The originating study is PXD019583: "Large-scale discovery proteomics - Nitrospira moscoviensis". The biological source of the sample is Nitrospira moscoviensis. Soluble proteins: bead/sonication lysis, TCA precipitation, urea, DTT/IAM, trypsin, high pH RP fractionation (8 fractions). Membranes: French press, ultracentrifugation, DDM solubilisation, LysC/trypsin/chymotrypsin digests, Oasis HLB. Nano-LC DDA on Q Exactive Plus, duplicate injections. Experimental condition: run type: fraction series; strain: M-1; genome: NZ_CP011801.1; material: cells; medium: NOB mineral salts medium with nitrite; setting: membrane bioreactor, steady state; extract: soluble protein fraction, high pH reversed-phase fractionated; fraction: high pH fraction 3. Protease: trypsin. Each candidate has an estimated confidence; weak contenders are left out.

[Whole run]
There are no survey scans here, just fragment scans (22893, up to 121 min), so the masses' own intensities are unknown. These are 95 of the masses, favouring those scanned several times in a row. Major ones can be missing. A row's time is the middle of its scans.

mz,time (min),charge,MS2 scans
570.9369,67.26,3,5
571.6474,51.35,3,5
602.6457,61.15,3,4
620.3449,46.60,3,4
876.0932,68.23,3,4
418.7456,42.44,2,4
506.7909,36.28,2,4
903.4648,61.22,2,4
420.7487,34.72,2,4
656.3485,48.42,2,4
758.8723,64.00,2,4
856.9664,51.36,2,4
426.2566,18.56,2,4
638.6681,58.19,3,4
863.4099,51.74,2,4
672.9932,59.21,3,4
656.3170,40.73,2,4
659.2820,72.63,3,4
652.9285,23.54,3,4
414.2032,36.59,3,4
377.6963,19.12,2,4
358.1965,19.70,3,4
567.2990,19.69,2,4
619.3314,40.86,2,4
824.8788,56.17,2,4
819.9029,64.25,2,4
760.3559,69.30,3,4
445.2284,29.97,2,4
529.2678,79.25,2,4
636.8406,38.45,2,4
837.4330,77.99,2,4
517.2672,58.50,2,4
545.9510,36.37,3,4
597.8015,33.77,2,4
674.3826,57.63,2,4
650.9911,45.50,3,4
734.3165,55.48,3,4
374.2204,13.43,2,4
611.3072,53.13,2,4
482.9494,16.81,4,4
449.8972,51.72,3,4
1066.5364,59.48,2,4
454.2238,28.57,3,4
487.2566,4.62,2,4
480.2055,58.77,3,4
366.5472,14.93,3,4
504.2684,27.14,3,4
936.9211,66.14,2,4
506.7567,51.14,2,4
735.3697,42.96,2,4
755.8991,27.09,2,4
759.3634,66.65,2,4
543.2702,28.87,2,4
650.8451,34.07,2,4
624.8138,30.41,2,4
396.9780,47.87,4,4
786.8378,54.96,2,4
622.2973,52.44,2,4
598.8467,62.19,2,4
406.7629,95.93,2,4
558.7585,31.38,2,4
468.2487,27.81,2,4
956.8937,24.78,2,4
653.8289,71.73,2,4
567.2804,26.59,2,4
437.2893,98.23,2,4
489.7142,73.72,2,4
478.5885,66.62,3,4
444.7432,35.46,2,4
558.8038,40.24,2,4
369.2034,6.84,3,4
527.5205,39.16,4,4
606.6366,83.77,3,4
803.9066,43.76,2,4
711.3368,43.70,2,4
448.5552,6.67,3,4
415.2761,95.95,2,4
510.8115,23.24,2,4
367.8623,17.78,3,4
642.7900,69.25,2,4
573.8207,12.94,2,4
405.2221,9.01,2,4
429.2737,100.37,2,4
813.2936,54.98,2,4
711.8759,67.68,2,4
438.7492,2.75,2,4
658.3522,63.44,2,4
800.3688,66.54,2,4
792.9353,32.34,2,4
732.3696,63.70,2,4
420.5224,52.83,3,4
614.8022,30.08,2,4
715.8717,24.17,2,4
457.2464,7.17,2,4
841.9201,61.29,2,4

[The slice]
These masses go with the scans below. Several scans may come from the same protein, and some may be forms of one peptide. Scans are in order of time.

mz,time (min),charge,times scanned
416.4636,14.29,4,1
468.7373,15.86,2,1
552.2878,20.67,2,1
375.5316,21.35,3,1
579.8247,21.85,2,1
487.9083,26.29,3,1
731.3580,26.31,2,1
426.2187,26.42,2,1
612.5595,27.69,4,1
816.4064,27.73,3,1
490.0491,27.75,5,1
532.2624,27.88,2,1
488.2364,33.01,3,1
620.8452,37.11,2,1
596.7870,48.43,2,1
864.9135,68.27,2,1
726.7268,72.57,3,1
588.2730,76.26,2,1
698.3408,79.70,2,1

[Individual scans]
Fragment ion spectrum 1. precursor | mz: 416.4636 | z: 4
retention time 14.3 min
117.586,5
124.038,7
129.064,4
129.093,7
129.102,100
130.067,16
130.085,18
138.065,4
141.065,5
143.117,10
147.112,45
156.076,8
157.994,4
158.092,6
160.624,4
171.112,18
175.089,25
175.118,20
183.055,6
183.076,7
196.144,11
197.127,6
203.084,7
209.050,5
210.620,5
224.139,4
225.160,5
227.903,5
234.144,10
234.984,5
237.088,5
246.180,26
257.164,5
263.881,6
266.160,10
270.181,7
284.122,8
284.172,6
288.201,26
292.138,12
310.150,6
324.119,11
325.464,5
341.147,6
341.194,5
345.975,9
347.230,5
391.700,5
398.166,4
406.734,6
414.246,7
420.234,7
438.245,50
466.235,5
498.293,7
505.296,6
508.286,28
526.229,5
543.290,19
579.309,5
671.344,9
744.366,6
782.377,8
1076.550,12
First choice: MAQGAKPGEGGQLPGHK [probable]
Peak annotations: 129.10 y1-H2O, 130.09 y1-NH3, 147.11 y1, 175.09 a2, 203.08 b2, 266.16 y2-H2O, 284.12 internal-PGE, 284.17 y2, 292.14 internal-PGH, 341.15 internal-PGEG, 341.19 y3, 398.17 internal-PGEGG, 420.23 y4-H2O, 438.25 y4, 526.23 internal-PGEGGQ, 1076.55 y11

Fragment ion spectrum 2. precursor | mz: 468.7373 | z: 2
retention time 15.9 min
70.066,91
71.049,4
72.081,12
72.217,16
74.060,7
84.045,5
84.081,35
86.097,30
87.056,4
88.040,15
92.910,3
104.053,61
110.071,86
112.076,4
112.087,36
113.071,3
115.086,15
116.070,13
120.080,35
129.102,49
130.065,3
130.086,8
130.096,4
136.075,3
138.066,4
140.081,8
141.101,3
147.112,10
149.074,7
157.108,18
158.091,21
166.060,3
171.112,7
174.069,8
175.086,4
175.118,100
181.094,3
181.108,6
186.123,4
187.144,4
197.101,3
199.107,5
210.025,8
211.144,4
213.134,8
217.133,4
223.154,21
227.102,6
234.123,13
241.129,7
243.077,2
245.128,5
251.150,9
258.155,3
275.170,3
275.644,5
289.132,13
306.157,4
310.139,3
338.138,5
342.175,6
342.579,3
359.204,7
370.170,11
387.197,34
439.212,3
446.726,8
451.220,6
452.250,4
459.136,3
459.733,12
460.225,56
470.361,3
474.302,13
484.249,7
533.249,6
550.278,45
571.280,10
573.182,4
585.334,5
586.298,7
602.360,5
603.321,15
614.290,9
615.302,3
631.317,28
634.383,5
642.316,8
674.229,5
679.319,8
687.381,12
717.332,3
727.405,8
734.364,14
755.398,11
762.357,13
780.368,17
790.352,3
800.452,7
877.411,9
First choice: RTEPFMR [secure]
Peak annotations: 70.07 imm(P), 74.06 imm(T), 84.05 imm(E-H2O), 104.05 imm(M), 112.09 imm(R-NH3), 120.08 imm(F), 157.11 y1-H2O, 158.09 y1-NH3, 175.12 y1, 199.11 internal-EP-CO, 217.13 internal-PF-CO, 227.10 internal-EP, 241.13 b2-NH3, 245.13 internal-PF, 258.16 b2, 275.64 y4²⁺, 289.13 y2-NH3, 306.16 y2, 359.20 a3, 370.17 b3-NH3, 387.20 b3, 459.73 prec-H2O²⁺, 460.23 prec-NH3²⁺, 484.25 b4, 533.25 y4-NH3, 550.28 y4, 603.32 a5, 614.29 b5-NH3, 631.32 b5, 679.32 y5, 734.36 a6, 762.36 b6, 780.37 y6

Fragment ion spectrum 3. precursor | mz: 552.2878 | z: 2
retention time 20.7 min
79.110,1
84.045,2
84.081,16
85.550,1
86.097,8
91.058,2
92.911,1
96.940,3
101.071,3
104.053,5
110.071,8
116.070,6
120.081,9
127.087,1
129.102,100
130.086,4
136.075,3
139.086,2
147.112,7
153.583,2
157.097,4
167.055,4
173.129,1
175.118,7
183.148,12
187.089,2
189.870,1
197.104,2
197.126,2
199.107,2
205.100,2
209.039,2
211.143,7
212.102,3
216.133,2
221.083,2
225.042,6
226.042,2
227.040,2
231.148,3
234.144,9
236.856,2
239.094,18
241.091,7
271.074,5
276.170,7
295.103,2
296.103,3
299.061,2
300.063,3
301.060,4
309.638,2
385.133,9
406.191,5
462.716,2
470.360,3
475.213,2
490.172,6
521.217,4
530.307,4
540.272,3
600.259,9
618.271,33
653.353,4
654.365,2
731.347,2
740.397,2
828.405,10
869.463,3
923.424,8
First choice: FKPLPN[+0.9840]GDSK [secure]
Peak annotations: 84.08 imm(K-NH3), 86.10 imm(L/I), 120.08 imm(F), 129.10 y1-H2O, 130.09 y1-NH3, 147.11 y1, 216.13 y2-H2O, 234.14 y2, 276.17 b2, 309.64 y6²⁺, 385.13 internal-PN[+0.9840]GD, 406.19 y4, 521.22 y5, 600.26 y6-H2O, 618.27 y6, 731.35 y7, 828.41 y8

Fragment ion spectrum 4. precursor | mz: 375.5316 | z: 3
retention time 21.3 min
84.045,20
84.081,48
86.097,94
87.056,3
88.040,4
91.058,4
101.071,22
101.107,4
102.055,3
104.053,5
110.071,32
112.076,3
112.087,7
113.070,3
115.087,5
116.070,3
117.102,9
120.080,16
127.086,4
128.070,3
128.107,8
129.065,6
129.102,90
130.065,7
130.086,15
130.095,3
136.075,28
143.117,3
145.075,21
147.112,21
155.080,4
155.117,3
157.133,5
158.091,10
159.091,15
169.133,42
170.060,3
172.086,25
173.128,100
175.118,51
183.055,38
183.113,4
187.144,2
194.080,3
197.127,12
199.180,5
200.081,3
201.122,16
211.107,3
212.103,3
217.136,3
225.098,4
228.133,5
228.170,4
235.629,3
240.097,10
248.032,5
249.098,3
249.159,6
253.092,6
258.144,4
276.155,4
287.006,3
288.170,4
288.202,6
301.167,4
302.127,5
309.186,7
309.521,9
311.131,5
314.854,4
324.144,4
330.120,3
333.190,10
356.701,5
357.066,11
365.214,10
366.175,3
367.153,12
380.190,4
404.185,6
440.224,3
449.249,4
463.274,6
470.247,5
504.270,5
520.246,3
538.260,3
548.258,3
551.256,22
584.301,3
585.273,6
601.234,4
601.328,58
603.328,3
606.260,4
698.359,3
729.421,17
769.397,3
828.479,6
First choice: VQQAIDHWK [secure]
Peak annotations: 84.05 imm(Q-NH3), 84.08 imm(K-NH3), 86.10 imm(L/I), 88.04 imm(D), 101.07 imm(Q), 101.11 imm(K), 110.07 imm(H), 129.10 y1-H2O, 130.09 y1-NH3, 147.11 y1, 159.09 imm(W), 211.11 b2-NH3, 228.13 b2, 235.63 y3²⁺, 333.19 y2, 440.22 y7-H2O²⁺, 470.25 y3, 585.27 y4, 698.36 y5, 769.40 y6

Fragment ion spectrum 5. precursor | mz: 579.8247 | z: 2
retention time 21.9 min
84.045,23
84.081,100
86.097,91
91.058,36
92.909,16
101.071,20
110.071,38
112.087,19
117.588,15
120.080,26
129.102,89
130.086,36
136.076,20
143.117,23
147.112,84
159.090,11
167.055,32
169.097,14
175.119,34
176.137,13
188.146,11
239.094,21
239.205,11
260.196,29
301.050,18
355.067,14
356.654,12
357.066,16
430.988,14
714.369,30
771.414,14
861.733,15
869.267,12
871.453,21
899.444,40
First choice: IRVETDGQLK [probable]
Peak annotations: 84.05 imm(E-H2O), 84.08 imm(K-NH3), 86.10 imm(L/I), 101.07 imm(Q), 112.09 imm(R-NH3), 129.10 y1-H2O, 130.09 y1-NH3, 147.11 y1, 260.20 y2, 714.37 b6, 771.41 b7, 871.45 y8-H2O, 899.44 b8

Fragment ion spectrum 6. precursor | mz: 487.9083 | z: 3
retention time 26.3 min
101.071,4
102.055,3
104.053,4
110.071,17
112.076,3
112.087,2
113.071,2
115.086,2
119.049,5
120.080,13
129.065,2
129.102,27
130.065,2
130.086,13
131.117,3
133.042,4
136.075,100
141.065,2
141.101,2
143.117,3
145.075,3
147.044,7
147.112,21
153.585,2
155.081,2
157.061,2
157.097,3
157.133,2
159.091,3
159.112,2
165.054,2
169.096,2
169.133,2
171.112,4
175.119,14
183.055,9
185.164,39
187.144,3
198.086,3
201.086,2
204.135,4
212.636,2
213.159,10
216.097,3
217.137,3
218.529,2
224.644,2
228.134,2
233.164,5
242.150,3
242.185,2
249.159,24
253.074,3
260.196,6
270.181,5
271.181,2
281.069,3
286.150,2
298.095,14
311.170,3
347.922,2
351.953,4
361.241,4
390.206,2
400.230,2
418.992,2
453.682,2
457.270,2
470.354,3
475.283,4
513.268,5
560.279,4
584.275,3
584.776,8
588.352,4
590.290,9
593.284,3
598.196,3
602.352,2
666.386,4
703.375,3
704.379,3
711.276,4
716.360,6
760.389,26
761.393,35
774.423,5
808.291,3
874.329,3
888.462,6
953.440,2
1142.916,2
First choice: YIC[+57.0215]HNGEINTLK [secure]
Peak annotations: 102.06 imm(E), 110.07 imm(H), 129.10 y1-H2O, 130.09 y1-NH3, 133.04 imm(C(cam)), 136.08 imm(Y), 147.11 y1, 242.19 y2-H2O, 249.16 a2, 260.20 y2, 361.24 y3, 457.27 y4-H2O, 475.28 y4, 513.27 y9²⁺, 584.28 y10-H2O²⁺, 584.78 y10-NH3²⁺, 593.28 y10²⁺, 774.42 y7, 874.33 b7, 888.46 y8

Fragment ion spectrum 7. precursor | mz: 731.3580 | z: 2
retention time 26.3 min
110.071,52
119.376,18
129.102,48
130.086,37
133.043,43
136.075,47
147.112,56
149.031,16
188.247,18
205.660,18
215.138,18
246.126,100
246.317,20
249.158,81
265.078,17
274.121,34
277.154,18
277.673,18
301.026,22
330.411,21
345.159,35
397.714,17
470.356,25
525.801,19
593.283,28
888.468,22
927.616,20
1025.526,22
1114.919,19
Same neutral mass as scan 6, in a different charge state and at about the same time. Shared peaks include scan 6's y1, y8 and y10²⁺.
First choice: YIC[+57.0215]HNGEINTLK [probable]
Peak annotations: 110.07 imm(H), 129.10 y1-H2O, 130.09 y1-NH3, 133.04 imm(C(cam)), 136.08 imm(Y), 147.11 y1, 249.16 a2, 277.15 b2, 593.28 y10²⁺, 888.47 y8, 1025.53 y9

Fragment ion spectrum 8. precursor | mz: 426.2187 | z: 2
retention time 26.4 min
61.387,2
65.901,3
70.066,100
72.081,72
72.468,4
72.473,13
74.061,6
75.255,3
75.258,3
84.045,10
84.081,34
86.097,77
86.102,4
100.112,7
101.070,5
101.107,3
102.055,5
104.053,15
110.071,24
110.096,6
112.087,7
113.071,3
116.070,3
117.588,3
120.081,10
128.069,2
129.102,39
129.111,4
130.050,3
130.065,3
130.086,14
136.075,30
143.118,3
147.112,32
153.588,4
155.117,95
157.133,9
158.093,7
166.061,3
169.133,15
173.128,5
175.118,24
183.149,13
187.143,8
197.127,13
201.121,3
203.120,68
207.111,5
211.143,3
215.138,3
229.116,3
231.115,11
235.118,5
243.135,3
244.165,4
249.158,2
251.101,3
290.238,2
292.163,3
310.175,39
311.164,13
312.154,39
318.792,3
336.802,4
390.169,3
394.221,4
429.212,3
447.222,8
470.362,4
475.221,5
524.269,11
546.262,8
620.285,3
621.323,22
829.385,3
First choice: VMPVDYK [probable]
Peak annotations: 70.07 imm(P), 72.08 imm(V), 84.08 imm(K-NH3), 101.11 imm(K), 104.05 imm(M), 129.10 y1-H2O, 130.09 y1-NH3, 136.08 imm(Y), 147.11 y1, 169.13 internal-PV-CO, 197.13 internal-PV, 203.12 a2, 231.12 b2, 292.16 y2-H2O, 310.18 y2, 311.16 y5²⁺, 312.15 internal-PVD, 524.27 y4, 621.32 y5

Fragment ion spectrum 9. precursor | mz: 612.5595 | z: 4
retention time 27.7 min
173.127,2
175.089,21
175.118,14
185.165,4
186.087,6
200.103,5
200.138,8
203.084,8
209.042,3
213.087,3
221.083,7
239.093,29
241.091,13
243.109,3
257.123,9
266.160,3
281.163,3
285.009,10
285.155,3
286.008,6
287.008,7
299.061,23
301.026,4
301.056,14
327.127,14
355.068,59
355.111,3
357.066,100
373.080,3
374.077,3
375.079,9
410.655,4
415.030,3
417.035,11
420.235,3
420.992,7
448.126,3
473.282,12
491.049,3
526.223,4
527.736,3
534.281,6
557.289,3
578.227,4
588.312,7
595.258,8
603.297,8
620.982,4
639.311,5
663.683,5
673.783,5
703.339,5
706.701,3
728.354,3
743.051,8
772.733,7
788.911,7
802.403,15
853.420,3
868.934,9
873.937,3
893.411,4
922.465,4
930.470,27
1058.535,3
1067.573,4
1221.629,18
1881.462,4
First choice: MAQGAKPGEGGQLPGHKVDDNIAR via the M+1 peak [secure]
Peak annotations: 175.09 a2, 175.12 y1, 203.08 b2, 243.11 internal-GGQ, 257.12 internal-AQG, 420.24 internal-PGHK, 473.28 y4, 526.22 internal-PGEGGQ, 534.28 y9²⁺, 588.31 y5, 703.34 y6, 788.91 y15²⁺, 802.40 y7, 930.47 y18²⁺, 1058.54 y21²⁺, 1221.63 y11

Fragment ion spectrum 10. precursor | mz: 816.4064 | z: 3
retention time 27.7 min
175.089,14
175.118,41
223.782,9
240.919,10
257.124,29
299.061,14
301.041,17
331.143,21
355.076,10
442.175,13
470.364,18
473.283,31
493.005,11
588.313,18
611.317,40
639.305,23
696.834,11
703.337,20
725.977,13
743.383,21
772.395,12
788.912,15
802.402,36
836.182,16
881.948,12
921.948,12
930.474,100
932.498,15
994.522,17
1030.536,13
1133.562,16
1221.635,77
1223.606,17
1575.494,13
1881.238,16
First choice: MAQGAKPGEGGQLPGHKVDDNIAR via the M+1 peak [probable] / MAQ[+0.9840]GAKPGEGGQLPGHKVDDNIAR [outside chance]
Peak annotations for the leading candidate: 175.09 a2, 175.12 y1, 257.12 internal-AQG, 331.14 b3, 442.18 b5-NH3, 473.28 y4, 588.31 y5, 611.32 y11²⁺, 703.34 y6, 772.40 y23³⁺, 788.91 y15²⁺, 802.40 y7, 881.95 y17²⁺, 921.95 y18-NH3²⁺, 930.47 y18²⁺, 994.52 y19²⁺, 1221.64 y11

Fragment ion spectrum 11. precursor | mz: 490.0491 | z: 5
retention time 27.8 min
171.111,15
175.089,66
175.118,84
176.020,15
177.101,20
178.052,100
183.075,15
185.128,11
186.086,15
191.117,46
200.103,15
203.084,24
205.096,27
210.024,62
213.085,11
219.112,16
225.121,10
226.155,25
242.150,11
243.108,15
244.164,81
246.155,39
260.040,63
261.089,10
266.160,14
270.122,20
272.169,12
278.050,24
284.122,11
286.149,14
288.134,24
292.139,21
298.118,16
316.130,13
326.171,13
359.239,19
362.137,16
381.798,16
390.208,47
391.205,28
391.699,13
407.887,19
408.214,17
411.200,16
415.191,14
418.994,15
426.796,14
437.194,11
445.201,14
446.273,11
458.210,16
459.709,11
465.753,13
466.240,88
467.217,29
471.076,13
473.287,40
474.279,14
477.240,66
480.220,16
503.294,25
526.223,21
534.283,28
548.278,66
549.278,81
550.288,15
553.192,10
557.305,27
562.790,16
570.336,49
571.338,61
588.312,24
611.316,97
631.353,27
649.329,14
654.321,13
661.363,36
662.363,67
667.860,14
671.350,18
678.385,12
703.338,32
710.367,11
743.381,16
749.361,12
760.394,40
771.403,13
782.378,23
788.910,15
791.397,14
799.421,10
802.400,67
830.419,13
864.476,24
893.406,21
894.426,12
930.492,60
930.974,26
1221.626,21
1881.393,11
Relative to scan 1, the neutral mass is about 783.38 Da heavier. The peaks in common include scan 1's b2. Shifted by that mass: scan 1's y1 to 930.49 (y8 here), y4 to 1221.63 (y11 here).
First choice: MAQGAKPGEGGQLPGHKVDDNIAR [secure]
Peak annotations: 175.09 a2, 175.12 y1, 203.08 b2, 243.11 internal-GGQ, 246.16 y2, 284.12 internal-PGE, 286.15 y5-NH3²⁺, 292.14 internal-PGH, 359.24 y3, 407.89 y11³⁺, 465.75 y8²⁺, 473.29 y4, 526.22 internal-PGEGGQ, 534.28 y9²⁺, 562.79 y10²⁺, 588.31 y5, 611.32 y11²⁺, 667.86 y12²⁺, 703.34 y6, 760.39 y14²⁺, 788.91 y15²⁺, 802.40 y7, 930.49 y8, 1221.63 y11
Looks chimeric with: EWLASSGAR [z=2] - 316.13 b2, 390.21 y4, 477.24 y5, 548.28 y6, 661.36 y7

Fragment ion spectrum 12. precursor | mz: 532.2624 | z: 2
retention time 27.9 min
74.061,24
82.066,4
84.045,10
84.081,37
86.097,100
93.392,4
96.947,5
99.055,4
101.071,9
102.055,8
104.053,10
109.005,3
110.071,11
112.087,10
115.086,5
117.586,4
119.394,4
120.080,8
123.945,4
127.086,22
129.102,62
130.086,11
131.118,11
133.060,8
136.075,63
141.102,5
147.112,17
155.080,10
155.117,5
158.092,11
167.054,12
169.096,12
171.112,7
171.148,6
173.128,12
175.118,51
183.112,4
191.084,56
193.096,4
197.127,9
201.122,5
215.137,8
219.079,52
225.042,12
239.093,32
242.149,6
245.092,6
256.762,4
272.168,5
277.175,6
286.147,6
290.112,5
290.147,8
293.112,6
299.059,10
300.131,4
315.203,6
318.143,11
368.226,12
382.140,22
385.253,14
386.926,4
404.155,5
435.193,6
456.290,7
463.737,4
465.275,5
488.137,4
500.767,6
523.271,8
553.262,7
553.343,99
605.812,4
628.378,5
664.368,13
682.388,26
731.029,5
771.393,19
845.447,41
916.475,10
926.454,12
First choice: M[+15.9949]AYEPAPIR [secure]
Peak annotations: 84.05 imm(E-H2O), 86.10 imm(L/I), 102.06 imm(E), 104.05 imm(M), 112.09 imm(R-NH3), 136.08 imm(Y), 141.10 internal-PA-CO, 155.08 b2-CH4SO, 158.09 y1-NH3, 169.10 internal-PA, 175.12 y1, 191.08 a2, 219.08 b2, 277.18 y5²⁺, 293.11 internal-YE, 318.14 b3-CH4SO, 368.23 y3-NH3, 382.14 b3, 385.25 y3, 456.29 y4, 553.34 y5, 664.37 y6-H2O, 682.39 y6, 845.45 y7

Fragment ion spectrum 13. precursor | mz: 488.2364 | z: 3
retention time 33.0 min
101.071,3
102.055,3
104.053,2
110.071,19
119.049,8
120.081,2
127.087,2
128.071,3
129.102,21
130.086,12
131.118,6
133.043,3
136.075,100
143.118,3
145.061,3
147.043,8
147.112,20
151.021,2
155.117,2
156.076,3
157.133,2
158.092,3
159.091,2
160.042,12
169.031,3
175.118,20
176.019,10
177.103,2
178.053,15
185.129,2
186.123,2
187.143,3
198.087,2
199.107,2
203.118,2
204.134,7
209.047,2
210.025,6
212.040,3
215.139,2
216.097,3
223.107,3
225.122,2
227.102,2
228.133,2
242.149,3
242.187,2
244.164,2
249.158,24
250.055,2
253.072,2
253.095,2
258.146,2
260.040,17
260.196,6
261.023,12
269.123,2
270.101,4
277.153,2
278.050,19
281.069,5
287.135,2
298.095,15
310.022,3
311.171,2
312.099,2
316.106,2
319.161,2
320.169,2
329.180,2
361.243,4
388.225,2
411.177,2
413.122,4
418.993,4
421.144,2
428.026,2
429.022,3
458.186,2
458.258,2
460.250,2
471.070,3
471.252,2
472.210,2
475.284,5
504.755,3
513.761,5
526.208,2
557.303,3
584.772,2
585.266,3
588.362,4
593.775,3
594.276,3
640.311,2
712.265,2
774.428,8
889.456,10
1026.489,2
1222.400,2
Relative to scan 6, this peptide measures about 0.98 Da heavier. The peaks in common include scan 6's y1, y2, y3, y4 and y7. Shifted by that mass, divided by the ion's charge: scan 6's y8 to 889.46, y9²⁺ to 513.76, y10²⁺ to 593.78.
First choice: YIC[+57.0215]HN[+0.9840]GEINTLK [secure]
Peak annotations: 102.06 imm(E), 110.07 imm(H), 129.10 y1-H2O, 130.09 y1-NH3, 133.04 imm(C(cam)), 136.08 imm(Y), 147.11 y1, 187.14 internal-TL-CO, 198.09 internal-NT-H2O, 215.14 internal-TL, 216.10 internal-NT, 228.13 internal-IN, 242.19 y2-H2O, 249.16 a2, 260.20 y2, 270.10 internal-C[+57.0215]H-CO, 277.15 b2, 298.10 internal-C[+57.0215]H, 311.17 internal-INT-H2O, 329.18 internal-INT, 361.24 y3, 411.18 internal-IC[+57.0215]H, 413.12 internal-C[+57.0215]HN[+0.9840], 458.26 y4-NH3, 475.28 y4, 504.76 y9-H2O²⁺, 513.76 y9²⁺, 526.21 internal-IC[+57.0215]HN[+0.9840], 584.77 y10-H2O²⁺, 585.27 y10-NH3²⁺, 588.36 y5, 593.78 y10²⁺, 594.28 y10²⁺ M+1, 774.43 y7, 889.46 y8

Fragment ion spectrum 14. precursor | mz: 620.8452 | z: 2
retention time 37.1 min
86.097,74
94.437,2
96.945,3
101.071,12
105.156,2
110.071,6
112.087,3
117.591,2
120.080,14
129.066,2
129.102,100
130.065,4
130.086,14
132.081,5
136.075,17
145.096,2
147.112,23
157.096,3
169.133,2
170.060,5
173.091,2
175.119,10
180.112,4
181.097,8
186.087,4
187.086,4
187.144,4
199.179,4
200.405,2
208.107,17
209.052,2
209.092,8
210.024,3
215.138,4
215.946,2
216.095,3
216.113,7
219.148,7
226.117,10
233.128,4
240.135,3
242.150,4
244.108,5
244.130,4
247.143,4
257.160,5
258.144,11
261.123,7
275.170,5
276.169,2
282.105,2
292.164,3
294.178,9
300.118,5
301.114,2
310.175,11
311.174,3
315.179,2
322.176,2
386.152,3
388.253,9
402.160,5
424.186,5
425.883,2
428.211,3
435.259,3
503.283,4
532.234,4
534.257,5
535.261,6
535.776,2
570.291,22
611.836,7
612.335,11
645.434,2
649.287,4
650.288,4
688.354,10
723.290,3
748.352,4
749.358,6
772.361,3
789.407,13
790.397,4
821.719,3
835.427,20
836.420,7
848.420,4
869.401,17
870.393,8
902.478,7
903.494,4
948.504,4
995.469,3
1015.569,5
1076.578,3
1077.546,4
First choice: QPILTNADLQK [secure]
Peak annotations: 86.10 imm(L/I), 101.07 a1, 129.10 y1-H2O, 130.09 y1-NH3, 147.11 y1, 208.11 b2-H2O, 209.09 b2-NH3, 226.12 b2, 257.16 y2-H2O, 258.14 y2-NH3, 275.17 y2, 301.11 internal-NAD, 322.18 b3-NH3, 388.25 y3, 402.16 internal-TNAD, 428.21 internal-ADLQ, 435.26 b4-NH3, 503.28 y4, 611.84 prec-H2O²⁺, 612.34 prec-NH3²⁺, 688.35 y6, 789.41 y7, 835.43 b8-H2O, 836.42 b8-NH3, 902.48 y8, 948.50 b9-H2O, 1015.57 y9, 1076.58 b10-H2O, 1077.55 b10-NH3
Looks chimeric with: GSVFVVDSGNTR [z=2] - 175.12 y1, 244.13 b3, 534.26 y5, 649.29 y6, 748.35 y7

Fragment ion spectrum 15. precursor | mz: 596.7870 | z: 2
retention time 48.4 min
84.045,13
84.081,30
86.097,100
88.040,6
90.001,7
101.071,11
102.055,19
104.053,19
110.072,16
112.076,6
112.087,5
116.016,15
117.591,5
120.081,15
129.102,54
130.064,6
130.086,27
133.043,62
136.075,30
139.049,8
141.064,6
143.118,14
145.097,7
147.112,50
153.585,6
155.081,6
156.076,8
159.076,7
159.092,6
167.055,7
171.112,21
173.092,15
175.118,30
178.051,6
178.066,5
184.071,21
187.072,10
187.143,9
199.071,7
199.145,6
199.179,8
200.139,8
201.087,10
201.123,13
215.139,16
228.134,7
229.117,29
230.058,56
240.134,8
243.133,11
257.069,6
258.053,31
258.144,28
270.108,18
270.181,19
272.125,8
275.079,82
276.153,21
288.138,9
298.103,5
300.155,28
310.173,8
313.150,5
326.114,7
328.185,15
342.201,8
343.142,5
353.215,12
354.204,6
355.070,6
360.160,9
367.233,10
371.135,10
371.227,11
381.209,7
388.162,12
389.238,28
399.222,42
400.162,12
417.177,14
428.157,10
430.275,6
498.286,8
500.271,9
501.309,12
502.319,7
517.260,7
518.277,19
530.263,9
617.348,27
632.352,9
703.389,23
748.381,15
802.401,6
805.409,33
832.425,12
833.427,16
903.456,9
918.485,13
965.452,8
First choice: C[+57.0215]NLGMVELEK [secure]
Peak annotations: 84.05 imm(E-H2O), 84.08 imm(K-NH3), 86.10 imm(L/I), 102.06 imm(E), 104.05 imm(M), 129.10 y1-H2O, 130.09 y1-NH3, 133.04 a1, 147.11 y1, 257.07 b2-H2O, 258.05 b2-NH3, 258.14 y2-H2O, 275.08 b2, 276.15 y2, 288.14 internal-GMV, 342.20 internal-VEL, 371.14 b3-NH3, 371.23 y3-H2O, 388.16 b3, 389.24 y3, 417.18 internal-GMVE, 428.16 b4-NH3, 500.27 y4-H2O, 518.28 y4, 617.35 y5, 748.38 y6, 805.41 y7, 918.49 y8

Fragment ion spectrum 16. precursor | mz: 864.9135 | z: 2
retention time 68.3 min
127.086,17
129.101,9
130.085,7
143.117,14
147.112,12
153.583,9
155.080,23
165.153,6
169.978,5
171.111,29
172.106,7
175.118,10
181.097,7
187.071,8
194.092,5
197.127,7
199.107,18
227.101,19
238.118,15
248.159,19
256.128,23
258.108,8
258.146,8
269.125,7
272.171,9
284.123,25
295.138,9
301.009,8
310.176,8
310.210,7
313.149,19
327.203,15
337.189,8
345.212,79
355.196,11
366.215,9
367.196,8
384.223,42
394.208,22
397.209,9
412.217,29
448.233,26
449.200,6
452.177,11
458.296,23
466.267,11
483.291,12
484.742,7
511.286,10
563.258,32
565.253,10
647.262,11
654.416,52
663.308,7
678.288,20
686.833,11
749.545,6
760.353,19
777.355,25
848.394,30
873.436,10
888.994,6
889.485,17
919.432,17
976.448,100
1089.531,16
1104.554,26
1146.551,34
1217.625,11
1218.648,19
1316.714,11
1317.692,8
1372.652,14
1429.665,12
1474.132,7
First choice: VAEGPEGLGAAVDDLC[+57.0215]R [secure]
Peak annotations: 143.12 a2, 171.11 b2, 175.12 y1, 258.11 internal-AEG, 284.12 internal-EGP, 397.21 internal-PEGL, 448.23 y3, 563.26 y4, 565.25 b6-H2O, 678.29 y5, 686.83 y13²⁺, 777.36 y6, 848.39 y7, 919.43 y8, 976.45 y9, 1089.53 y10, 1146.55 y11, 1372.65 y13, 1429.67 y14
Looks chimeric with: GPTGVVIGYDDPVLPTK [z=2] - 147.11 y1, 155.08 b2, 248.16 y2, 256.13 b3, 313.15 b4, 345.21 y3, 412.22 b5, 458.30 y4, 511.29 b6, 654.42 y6, 1104.55 y10, 1316.71 y12

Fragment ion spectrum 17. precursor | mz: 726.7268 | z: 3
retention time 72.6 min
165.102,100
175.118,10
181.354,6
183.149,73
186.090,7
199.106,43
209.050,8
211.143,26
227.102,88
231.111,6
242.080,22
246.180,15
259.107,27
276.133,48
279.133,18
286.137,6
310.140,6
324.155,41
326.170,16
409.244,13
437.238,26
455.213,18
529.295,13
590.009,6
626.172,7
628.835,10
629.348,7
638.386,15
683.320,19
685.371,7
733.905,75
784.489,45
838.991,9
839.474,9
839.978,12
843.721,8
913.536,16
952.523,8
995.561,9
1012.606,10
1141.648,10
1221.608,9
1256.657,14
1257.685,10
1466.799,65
First choice: FQPEPIPLDEVEPAKEIVK [secure]
Peak annotations: 246.18 y2, 259.11 b2-NH3, 276.13 b2, 324.16 internal-PEP, 326.17 internal-PLD, 437.24 internal-PEPI, 455.21 internal-PLDE, 628.84 y11²⁺, 638.39 internal-PAKEIV, 683.32 internal-PLDEVE, 685.37 y12²⁺, 733.91 y13²⁺, 784.49 y7, 838.99 y15²⁺, 913.54 y8, 995.56 y9-NH3, 1012.61 y9, 1141.65 y10, 1256.66 y11, 1466.80 y13

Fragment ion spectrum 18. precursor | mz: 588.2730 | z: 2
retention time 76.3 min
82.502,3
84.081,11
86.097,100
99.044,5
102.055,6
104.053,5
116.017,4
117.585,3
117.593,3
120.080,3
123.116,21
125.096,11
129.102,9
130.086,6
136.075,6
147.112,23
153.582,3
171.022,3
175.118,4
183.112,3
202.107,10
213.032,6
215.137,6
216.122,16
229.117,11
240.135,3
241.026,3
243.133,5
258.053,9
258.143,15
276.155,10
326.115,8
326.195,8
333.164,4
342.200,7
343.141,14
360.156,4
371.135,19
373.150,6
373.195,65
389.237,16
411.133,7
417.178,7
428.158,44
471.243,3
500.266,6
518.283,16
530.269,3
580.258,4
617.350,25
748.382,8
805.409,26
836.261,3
Relative to scan 15, this peptide measures about 17.03 Da lighter. Recurring here: that scan's y1, y2, y3, y4, y5, y6 and y7. Moved by the same mass: that scan's b2 to 258.05, b3 to 371.14.
First choice: C[+57.0215]N[-17.0265]LGMVELEK [favoured]
Peak annotations: 84.08 imm(K-NH3), 86.10 imm(L/I), 102.06 imm(E), 104.05 imm(M), 129.10 y1-H2O, 130.09 y1-NH3, 147.11 y1, 215.14 internal-EL-CO, 229.12 internal-VE, 241.03 b2-NH3, 243.13 internal-EL, 258.05 b2, 258.14 y2-H2O, 276.16 y2, 342.20 internal-VEL, 343.14 a3, 360.16 internal-MVE, 371.14 b3, 389.24 y3, 411.13 b4-NH3, 417.18 internal-GMVE, 428.16 b4, 471.24 internal-VELE, 500.27 y4-H2O, 518.28 y4, 617.35 y5, 748.38 y6, 805.41 y7

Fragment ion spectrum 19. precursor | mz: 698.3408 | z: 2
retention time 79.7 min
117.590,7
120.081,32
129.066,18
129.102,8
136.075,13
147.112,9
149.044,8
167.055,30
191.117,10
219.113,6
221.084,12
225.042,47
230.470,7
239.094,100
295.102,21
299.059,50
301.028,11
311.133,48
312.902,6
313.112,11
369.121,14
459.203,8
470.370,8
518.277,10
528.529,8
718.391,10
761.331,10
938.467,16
First choice: [-17.0265]-QQAFGYTVEELK [probable]
Peak annotations: 120.08 imm(F), 129.10 y1-H2O, 136.08 imm(Y), 147.11 y1, 311.13 b3, 459.20 internal-TVEE, 518.28 y4, 718.39 y6, 761.33 b7-H2O, 938.47 y8

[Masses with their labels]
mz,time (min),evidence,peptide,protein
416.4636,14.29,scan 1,MAQGAKPGEGGQLPGHK,gltB
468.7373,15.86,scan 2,RTEPFMR,gltB
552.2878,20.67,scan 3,FKPLPN[+0.9840]GDSK,gltB
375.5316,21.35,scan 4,VQQAIDHWK,gltB
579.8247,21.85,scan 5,IRVETDGQLK,gltB
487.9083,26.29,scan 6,YIC[+57.0215]HNGEINTLK,gltB
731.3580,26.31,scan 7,YIC[+57.0215]HNGEINTLK,gltB
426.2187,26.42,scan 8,VMPVDYK,gltB
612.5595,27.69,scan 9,MAQGAKPGEGGQLPGHKVDDNIAR via the M+1 peak,gltB
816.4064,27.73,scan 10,MAQGAKPGEGGQLPGHKVDDNIAR via the M+1 peak,gltB
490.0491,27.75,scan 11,MAQGAKPGEGGQLPGHKVDDNIAR,gltB
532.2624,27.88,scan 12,M[+15.9949]AYEPAPIR,gltB
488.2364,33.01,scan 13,YIC[+57.0215]HN[+0.9840]GEINTLK,gltB
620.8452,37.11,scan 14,QPILTNADLQK,gltB
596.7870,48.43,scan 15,C[+57.0215]NLGMVELEK,gltB
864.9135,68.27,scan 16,VAEGPEGLGAAVDDLC[+57.0215]R,gltB
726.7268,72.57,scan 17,FQPEPIPLDEVEPAKEIVK,gltB
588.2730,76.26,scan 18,C[+57.0215]N[-17.0265]LGMVELEK (uncertain),"gltB, if the peptide is right"
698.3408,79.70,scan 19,[-17.0265]-QQAFGYTVEELK,gltB

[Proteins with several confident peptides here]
- Scans 1, 2, 3, 4, 5, 6, 7, 8, 9, 10, 11, 12, 13, 14, 15, 16, 17 and 19: 14 peptides of Glutamate synthase [NADPH] large chain (gltB, A0A0K2GHL8). These scans cover residues 145-151, 251-262, 472-483, 568-578, 598-614, 788-796, 860-878, 921-930, 959-982, 1092-1101, 1197-1205, 1434-1443 and 1486-1492 of its 1506 residues. Scan 18 may belong here too.